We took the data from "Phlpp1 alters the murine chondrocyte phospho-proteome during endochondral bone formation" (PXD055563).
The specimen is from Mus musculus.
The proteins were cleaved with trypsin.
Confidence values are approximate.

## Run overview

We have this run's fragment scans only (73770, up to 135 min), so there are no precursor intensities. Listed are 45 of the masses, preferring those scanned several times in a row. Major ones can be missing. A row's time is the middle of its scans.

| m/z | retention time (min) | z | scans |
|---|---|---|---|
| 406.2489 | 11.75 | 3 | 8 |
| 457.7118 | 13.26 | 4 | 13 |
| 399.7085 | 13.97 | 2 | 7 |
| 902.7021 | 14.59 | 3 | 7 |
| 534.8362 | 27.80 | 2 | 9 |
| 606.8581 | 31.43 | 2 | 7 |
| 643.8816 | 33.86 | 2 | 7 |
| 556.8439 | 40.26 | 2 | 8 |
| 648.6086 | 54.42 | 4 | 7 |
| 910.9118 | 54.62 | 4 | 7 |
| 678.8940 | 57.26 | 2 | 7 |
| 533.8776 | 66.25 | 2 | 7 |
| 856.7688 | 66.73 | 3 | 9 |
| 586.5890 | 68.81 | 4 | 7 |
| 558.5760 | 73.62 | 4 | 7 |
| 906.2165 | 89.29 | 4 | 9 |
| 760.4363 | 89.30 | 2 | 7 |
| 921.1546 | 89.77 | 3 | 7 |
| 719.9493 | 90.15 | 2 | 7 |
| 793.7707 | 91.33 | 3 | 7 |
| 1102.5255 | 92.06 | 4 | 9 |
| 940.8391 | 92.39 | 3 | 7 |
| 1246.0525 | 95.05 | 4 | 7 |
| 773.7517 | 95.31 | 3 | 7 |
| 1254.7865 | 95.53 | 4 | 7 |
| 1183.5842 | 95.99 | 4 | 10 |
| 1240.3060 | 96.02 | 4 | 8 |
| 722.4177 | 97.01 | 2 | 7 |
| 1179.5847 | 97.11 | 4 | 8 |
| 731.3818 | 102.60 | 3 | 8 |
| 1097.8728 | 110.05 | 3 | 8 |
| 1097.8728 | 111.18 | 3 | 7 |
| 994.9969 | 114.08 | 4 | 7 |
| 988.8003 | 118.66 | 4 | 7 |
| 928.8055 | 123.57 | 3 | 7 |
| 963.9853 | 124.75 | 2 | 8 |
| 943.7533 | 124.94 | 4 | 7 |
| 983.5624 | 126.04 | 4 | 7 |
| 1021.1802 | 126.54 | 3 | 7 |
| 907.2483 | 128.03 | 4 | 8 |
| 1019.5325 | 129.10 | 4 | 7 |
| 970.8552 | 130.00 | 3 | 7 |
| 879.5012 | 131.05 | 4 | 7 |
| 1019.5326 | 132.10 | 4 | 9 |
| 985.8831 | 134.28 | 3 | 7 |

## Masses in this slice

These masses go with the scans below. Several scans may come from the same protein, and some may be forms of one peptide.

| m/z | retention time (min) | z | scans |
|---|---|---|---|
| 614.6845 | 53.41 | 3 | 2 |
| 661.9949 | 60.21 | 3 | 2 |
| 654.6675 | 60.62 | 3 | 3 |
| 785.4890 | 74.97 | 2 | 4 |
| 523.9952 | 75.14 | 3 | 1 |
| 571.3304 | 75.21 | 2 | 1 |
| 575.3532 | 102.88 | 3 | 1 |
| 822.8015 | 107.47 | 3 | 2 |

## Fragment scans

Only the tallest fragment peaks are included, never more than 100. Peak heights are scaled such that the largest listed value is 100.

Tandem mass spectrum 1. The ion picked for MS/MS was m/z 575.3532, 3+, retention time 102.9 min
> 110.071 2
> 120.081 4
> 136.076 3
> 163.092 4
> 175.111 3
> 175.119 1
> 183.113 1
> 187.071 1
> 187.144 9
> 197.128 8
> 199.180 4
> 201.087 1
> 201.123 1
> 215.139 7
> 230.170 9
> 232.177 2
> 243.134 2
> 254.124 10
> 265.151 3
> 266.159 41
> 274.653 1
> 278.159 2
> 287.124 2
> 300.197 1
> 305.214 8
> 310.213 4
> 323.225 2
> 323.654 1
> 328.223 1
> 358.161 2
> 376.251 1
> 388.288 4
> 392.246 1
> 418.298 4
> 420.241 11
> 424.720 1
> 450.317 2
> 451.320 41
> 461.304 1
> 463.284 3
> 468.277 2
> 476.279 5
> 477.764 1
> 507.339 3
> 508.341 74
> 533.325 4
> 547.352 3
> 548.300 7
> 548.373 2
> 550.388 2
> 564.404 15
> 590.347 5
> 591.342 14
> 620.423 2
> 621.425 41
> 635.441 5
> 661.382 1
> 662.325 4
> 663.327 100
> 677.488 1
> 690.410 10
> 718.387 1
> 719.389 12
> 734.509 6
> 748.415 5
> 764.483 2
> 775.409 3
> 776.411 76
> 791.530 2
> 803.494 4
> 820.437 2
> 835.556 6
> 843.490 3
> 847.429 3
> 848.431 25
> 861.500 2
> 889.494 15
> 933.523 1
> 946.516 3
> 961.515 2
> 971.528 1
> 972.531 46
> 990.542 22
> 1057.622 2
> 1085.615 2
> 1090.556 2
What each peak is:
451.32	y1 +K[TMTpro]
508.34	y2 +G
621.43	y3 +I
734.51	y4 +I
835.56	y5 +T
420.24	b1 +[TMTpro]-D
548.30	b2 +Q
663.33	b3 +D
776.41	b4 +L
889.49	b5 +I
990.54	b6 +T
972.53	b6-H2O
1085.62	b7-H2O
392.25	a1
748.42	a4
861.50	a5
187.14	internal IT-CO
197.13	internal IT-H2O
215.14	internal IT
310.21	internal LIT-H2O
328.22	internal LIT
305.21	tag ion
Best match: [TMTpro]-DQDLITIIGK[TMTpro] (prob. 99%)

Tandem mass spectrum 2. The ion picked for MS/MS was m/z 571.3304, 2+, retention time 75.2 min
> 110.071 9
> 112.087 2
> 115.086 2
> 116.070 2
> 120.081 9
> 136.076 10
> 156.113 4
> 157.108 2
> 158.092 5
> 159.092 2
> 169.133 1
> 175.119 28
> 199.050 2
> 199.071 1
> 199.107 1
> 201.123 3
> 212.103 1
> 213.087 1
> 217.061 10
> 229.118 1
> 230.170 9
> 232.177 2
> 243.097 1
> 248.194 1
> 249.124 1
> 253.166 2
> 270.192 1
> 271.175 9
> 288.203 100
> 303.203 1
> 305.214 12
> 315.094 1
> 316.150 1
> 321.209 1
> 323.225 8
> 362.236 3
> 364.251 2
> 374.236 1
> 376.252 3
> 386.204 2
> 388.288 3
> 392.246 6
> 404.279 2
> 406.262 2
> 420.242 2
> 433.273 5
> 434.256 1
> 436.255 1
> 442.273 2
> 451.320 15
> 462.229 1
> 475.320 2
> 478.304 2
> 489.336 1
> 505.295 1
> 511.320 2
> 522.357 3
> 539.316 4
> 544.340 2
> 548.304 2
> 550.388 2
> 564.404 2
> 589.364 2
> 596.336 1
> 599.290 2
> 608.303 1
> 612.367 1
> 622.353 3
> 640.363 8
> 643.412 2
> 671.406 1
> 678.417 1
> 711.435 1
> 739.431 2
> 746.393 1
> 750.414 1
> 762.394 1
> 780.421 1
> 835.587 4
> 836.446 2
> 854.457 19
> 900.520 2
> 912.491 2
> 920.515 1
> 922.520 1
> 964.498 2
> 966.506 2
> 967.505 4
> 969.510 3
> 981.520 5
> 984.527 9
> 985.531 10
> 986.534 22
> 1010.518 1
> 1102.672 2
What each peak is:
175.12	y1 +R
288.20	y2 +I
750.41	y6
392.25	b1 +[TMTpro]-S
539.32	b2 +F
640.36	b3 +T
739.43	b4 +V
854.46	b5 +D
157.11	y1-H2O
158.09	y1-NH3
270.19	y2-H2O
271.18	y2-NH3
386.20	y3-NH3
622.35	b3-H2O
836.45	b5-H2O
364.25	a1
511.32	a2
612.37	a3
711.44	a4
201.12	internal TV
229.12	internal DI
249.12	internal FT
316.15	internal TVD
112.09	immonium R-NH3
120.08	immonium F
305.21	tag ion
Best match: [TMTpro]-SFTVDIR (prob. 95%)

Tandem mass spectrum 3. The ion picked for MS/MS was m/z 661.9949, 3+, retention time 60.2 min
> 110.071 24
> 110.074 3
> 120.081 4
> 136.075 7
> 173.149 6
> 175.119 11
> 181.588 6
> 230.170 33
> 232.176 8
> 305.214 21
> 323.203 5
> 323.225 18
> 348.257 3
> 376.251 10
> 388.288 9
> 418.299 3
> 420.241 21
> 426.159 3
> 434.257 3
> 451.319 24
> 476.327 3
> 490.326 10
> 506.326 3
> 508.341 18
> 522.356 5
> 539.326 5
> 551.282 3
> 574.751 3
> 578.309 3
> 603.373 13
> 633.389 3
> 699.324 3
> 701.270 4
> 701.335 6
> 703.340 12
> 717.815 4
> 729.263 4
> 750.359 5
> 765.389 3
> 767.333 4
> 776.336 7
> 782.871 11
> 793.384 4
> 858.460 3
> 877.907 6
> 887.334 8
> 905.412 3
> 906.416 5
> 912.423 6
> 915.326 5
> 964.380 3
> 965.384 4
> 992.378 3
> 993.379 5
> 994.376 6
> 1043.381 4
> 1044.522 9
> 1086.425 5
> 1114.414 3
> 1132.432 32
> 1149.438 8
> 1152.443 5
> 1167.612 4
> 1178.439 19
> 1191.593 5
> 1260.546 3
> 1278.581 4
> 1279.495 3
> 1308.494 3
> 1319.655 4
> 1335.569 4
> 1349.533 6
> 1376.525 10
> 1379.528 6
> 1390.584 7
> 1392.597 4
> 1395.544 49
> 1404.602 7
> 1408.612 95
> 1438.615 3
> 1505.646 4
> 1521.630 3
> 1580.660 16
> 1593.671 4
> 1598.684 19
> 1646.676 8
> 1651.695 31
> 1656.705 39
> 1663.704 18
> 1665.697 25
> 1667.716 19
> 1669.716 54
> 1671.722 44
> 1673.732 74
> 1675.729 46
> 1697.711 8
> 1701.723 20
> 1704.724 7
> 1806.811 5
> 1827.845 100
What each peak is:
451.32	y1 +K[TMTpro]
522.36	y2 +A
858.46	y5 +GE[Cation:Na]Q
1044.52	y7 +GE
1191.59	y8 +F
1319.66	y9 +Q
782.87	y11++ +MN
420.24	b1 +[TMTpro]-D
551.28	b2 +M
793.38	b4 +NQ
633.39	y3-NH3
765.39	a4
120.08	immonium F
305.21	tag ion
Best match: [TMTpro]-DMNQFGEGEQAK[TMTpro] with a sodium ion in place of a proton (+21.982 Da) (unlocalised) (prob. 40%)

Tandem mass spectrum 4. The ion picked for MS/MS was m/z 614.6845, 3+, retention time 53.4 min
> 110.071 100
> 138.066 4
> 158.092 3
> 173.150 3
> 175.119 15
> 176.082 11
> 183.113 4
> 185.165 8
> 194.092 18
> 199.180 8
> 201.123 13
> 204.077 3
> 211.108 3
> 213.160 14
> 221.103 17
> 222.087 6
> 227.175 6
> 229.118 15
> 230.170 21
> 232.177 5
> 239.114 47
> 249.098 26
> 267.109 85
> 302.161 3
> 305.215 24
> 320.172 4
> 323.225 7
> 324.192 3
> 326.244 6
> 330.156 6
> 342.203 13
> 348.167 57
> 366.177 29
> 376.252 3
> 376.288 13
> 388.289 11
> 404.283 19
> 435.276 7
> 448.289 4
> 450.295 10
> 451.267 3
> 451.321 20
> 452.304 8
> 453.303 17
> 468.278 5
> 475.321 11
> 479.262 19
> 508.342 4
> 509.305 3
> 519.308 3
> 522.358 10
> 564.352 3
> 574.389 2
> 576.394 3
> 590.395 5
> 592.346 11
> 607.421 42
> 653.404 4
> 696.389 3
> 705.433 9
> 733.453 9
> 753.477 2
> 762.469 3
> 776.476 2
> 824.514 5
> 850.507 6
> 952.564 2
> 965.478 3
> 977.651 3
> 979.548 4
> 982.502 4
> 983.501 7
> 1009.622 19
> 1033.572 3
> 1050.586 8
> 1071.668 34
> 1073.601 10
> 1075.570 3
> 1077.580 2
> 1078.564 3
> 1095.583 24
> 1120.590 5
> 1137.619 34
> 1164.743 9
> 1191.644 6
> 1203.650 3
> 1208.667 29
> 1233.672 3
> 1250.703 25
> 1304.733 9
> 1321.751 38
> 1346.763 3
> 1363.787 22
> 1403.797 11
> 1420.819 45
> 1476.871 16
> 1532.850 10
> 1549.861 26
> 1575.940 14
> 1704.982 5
What each peak is:
175.12	y1 +R
607.42	y2 +K[TMTpro]
850.51	y4 +QD
979.55	y5 +E
1050.59	y6 +A
1137.62	y7 +S
1250.70	y8 +I
1363.79	y9 +L
1476.87	y10 +L
1575.94	y11 +V
1704.98	y12 +E
267.11	b2 +HE
366.18	b3 +V
479.26	b4 +L
592.35	b5 +L
705.43	b6 +I
1120.59	b10
158.09	y1-NH3
590.40	y2-NH3
1233.67	y8-NH3
1346.76	y9-NH3
249.10	b2-H2O
348.17	b3-H2O
239.11	a2
451.27	a4
564.35	a5
183.11	internal IS-H2O
185.17	internal VL-CO
199.18	internal LL-CO
201.12	internal IS
211.11	internal EV-H2O
213.16	internal VL
227.18	internal LL
229.12	internal EV
324.19	internal EVL-H2O
326.24	internal VLL
342.20	internal EVL
110.07	immonium H
305.22	tag ion
Best match: HEVLLISAEQDK[TMTpro]R (prob. 99%)

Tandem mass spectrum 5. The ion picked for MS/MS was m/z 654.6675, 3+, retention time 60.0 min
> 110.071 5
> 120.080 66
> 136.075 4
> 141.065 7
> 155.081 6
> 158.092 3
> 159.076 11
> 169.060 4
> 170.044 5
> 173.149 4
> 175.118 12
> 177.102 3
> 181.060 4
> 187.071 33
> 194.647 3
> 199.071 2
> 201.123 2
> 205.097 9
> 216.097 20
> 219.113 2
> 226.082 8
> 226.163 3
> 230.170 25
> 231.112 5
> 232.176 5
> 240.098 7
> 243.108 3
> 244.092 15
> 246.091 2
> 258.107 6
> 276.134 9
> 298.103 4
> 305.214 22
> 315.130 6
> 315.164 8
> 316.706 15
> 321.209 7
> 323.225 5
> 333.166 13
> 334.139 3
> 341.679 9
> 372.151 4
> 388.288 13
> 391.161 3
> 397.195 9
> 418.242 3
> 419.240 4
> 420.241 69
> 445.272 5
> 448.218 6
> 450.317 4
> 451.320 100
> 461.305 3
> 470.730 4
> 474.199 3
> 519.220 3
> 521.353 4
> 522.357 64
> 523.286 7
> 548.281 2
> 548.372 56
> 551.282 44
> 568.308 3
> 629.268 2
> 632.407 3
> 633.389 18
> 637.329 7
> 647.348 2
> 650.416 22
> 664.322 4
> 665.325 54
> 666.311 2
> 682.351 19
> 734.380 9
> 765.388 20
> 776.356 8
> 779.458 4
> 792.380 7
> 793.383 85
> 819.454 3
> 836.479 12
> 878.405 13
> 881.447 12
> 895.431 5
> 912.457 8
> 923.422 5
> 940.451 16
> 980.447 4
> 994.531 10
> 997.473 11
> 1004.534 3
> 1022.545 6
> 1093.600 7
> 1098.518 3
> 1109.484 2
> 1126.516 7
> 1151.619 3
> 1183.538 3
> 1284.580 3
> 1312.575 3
What each peak is:
451.32	y1 +K[TMTpro]
226.16	y1++
522.36	y2 +A
650.42	y3 +Q
779.46	y4 +E
836.48	y5 +G
1022.55	y7 +GE
420.24	b1 +[TMTpro]-D
551.28	b2 +M
665.33	b3 +N
793.38	b4 +Q
940.45	b5 +F
997.47	b6 +G
1126.52	b7 +E
1183.54	b8 +G
1312.58	b9 +E
632.41	y3-H2O
633.39	y3-NH3
819.45	y5-NH3
1004.53	y7-H2O
776.36	b4-NH3
923.42	b5-NH3
980.45	b6-NH3
1109.48	b7-NH3
523.29	a2
637.33	a3
765.39	a4
912.46	a5
1098.52	a7
1284.58	a9
159.08	internal GE-CO
169.06	internal GE-H2O
177.10	internal FG-CO
187.07	internal GE
205.10	internal FG
226.08	internal GEG-H2O
240.10	internal EQ-H2O
243.11	internal NQ
244.09	internal GEG
246.09	internal MN
258.11	internal EQ
276.13	internal QF
315.13	internal GEQ
334.14	internal FGE
391.16	internal FGEG
120.08	immonium F
305.21	tag ion
Best match: [TMTpro]-DMNQFGEGEQAK[TMTpro] (prob. 99%)

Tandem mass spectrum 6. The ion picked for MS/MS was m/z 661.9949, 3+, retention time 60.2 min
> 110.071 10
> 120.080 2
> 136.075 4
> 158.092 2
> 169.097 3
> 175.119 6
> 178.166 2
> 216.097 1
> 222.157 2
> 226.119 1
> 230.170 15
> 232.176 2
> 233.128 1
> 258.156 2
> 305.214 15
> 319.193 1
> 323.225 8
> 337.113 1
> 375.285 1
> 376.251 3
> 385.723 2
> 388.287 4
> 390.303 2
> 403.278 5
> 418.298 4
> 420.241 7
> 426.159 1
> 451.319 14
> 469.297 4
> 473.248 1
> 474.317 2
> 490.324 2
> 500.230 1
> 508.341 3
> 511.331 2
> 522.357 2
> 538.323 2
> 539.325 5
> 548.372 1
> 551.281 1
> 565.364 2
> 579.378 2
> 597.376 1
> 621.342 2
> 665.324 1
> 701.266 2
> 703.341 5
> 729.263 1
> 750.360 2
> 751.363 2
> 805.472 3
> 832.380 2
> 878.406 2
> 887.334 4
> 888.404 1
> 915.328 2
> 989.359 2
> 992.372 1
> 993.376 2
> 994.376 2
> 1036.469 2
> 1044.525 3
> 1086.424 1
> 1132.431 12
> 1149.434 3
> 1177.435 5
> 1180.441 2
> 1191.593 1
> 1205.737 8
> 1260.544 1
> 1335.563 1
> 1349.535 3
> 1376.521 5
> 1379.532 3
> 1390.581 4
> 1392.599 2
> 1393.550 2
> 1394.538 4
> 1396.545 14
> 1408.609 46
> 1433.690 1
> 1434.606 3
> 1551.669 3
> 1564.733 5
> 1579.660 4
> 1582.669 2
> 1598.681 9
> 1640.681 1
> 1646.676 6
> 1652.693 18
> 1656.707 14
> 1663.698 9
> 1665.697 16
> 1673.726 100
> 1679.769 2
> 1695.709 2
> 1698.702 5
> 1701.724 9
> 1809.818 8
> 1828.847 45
What each peak is:
451.32	y1 +K[TMTpro]
522.36	y2 +A
1044.53	y7
1191.59	y8 +F
1433.69	y10 +NQ
1564.73	y11 +M
420.24	b1 +[TMTpro]-D
551.28	b2 +M
665.32	b3 +N
120.08	immonium F
305.21	tag ion
Best match: [TMTpro]-DMNQFGEGEQAK[TMTpro] plus a sodium ion in place of a proton (+21.982 Da), site not determined (prob. 40%)

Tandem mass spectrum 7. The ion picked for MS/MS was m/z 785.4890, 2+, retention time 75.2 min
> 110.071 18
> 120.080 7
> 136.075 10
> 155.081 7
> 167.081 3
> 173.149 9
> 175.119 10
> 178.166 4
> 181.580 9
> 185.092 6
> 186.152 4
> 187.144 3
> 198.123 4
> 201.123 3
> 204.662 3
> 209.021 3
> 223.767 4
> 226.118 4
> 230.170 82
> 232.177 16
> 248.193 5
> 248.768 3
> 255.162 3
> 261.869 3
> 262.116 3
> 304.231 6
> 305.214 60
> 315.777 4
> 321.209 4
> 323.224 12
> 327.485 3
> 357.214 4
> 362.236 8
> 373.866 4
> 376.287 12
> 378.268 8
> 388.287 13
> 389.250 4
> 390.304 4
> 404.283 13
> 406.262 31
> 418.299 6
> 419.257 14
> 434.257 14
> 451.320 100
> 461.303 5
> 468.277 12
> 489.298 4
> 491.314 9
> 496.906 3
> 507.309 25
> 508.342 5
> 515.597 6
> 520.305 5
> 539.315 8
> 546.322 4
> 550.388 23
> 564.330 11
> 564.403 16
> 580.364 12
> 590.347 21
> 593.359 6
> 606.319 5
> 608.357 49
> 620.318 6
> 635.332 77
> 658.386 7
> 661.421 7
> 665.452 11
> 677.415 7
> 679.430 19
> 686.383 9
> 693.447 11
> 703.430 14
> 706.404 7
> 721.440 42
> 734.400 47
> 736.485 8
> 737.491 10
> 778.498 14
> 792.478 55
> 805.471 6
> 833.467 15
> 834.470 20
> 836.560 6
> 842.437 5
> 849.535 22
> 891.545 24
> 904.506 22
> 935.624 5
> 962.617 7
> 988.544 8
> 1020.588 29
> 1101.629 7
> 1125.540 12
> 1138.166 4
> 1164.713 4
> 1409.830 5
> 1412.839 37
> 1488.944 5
What each peak is:
451.32	y1 +K[TMTpro]
550.39	y2 +V
679.43	y3 +E
778.50	y4 +V
849.54	y5 +A
962.62	y6 +I
1164.71	y8 +TT
406.26	b1 +[TMTpro]-T
507.31	b2 +T
608.36	b3 +T
721.44	b4 +I
792.48	b5 +A
891.55	b6 +V
1020.59	b7 +E
661.42	y3-H2O
489.30	b2-H2O
590.35	b3-H2O
703.43	b4-H2O
378.27	a1
580.36	a3
693.45	a4
305.21	tag ion
Best match: [TMTpro]-TTTIAVEVK[TMTpro] (prob. 99%)

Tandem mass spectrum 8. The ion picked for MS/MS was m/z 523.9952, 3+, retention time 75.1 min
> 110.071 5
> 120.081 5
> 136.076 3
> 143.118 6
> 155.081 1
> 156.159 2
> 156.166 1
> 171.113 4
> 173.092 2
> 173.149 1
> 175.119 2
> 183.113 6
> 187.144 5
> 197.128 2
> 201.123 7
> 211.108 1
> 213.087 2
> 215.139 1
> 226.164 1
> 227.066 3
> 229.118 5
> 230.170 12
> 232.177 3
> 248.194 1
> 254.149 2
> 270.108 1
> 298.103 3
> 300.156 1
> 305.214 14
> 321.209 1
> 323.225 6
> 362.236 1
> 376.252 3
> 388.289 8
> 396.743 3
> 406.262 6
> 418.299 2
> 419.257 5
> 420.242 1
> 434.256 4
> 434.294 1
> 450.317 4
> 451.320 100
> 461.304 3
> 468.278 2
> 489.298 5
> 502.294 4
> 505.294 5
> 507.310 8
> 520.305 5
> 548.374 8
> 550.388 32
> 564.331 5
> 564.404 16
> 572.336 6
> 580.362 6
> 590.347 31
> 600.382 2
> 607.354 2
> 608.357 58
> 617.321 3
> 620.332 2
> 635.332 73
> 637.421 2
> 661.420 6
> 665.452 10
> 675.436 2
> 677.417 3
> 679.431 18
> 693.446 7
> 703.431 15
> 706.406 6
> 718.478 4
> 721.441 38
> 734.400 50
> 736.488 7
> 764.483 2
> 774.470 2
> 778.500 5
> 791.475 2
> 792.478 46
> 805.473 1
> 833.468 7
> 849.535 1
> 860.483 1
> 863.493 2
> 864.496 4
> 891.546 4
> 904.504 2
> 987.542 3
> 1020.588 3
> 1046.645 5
Same neutral mass as scan 7, at another charge and at about the same time. Recurring here: that scan's b5, b6, b7, y1, y2, y3, y4 and y5.
What each peak is:
451.32	y1 +K[TMTpro]
226.16	y1++
550.39	y2 +V
679.43	y3 +E
778.50	y4 +V
849.54	y5 +A
406.26	b1 +[TMTpro]-T
507.31	b2 +T
608.36	b3 +T
721.44	b4 +I
792.48	b5 +A
891.55	b6 +V
1020.59	b7 +E
434.29	y1-NH3
661.42	y3-H2O
1046.65	y7-NH3
489.30	b2-H2O
590.35	b3-H2O
703.43	b4-H2O
774.47	b5-H2O
580.36	a3
693.45	a4
764.48	a5
143.12	internal AV-CO
171.11	internal AV
187.14	internal TI-CO
197.13	internal TI-H2O
201.12	internal VE-CO
211.11	internal VE-H2O
215.14	internal TI
229.12	internal VE
300.16	internal AVE
305.21	tag ion
Best match: [TMTpro]-TTTIAVEVK[TMTpro] (prob. 99%)

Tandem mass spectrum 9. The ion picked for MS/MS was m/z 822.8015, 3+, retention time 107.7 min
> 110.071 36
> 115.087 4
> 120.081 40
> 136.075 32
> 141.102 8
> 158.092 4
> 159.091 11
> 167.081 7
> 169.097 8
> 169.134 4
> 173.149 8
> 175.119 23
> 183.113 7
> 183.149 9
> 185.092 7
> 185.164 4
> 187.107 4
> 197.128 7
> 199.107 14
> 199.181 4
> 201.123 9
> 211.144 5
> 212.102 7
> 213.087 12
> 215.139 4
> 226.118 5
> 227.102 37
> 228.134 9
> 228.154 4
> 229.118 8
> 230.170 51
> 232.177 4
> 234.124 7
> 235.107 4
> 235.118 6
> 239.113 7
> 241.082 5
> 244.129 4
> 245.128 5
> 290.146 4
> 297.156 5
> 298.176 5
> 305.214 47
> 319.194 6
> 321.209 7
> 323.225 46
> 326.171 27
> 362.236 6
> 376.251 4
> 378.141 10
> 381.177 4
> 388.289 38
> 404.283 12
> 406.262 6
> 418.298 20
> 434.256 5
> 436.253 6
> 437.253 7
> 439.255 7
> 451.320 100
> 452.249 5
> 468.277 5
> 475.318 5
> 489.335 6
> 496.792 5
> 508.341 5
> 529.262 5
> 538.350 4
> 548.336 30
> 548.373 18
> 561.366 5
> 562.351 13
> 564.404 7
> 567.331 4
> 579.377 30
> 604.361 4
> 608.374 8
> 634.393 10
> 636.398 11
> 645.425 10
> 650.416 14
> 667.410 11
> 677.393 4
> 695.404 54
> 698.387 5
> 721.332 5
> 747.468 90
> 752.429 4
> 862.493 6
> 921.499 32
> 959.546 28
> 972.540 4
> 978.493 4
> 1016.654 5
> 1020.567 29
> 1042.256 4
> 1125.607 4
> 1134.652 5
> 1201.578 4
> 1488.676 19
What each peak is:
451.32	y1 +K[TMTpro]
579.38	y2 +Q
650.42	y3 +A
747.47	y4 +P
862.49	y5 +D
959.55	y6 +P
548.34	b2 +DK[TMTpro]
695.40	b3 +F
921.50	b5 +PE
1020.57	b6 +V
567.33	b7++ +I
561.37	y2-H2O
562.35	y2-NH3
677.39	b3-H2O
452.25	b5-H2O++
667.41	a3
297.16	internal PAQ
326.17	internal PEV
381.18	internal PDPA
439.26	internal PEVI
120.08	immonium F
305.21	tag ion
Best match: DK[TMTpro]FPEVIINFPDPAQK[TMTpro] (prob. 99%)

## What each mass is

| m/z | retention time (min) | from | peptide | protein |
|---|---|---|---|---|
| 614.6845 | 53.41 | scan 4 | HEVLLISAEQDK[TMTpro]R | Hdlbp |
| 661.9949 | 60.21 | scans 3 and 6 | [TMTpro]-DMNQFGEGEQAK[TMTpro] + a sodium ion in place of a proton (+21.982 Da) (site open) (only a guess) | Hdlbp, if the peptide is right |
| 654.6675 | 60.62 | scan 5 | [TMTpro]-DMNQFGEGEQAK[TMTpro] | Hdlbp |
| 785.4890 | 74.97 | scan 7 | [TMTpro]-TTTIAVEVK[TMTpro] | Hdlbp |
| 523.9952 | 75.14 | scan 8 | [TMTpro]-TTTIAVEVK[TMTpro] | Hdlbp |
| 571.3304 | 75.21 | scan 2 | [TMTpro]-SFTVDIR | Hdlbp |
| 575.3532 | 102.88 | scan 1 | [TMTpro]-DQDLITIIGK[TMTpro] | Hdlbp |
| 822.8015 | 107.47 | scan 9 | DK[TMTpro]FPEVIINFPDPAQK[TMTpro] | Hdlbp |

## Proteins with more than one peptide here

- Scans 1, 2, 4, 5, 7, 8 and 9: 6 peptides of Vigilin (Hdlbp, Q8VDJ3). These scans cover residues 91-102, 210-222, 295-303, 535-550, 727-733 and 770-779 of its 1268 residues. Scans 3 and 6 may belong here too.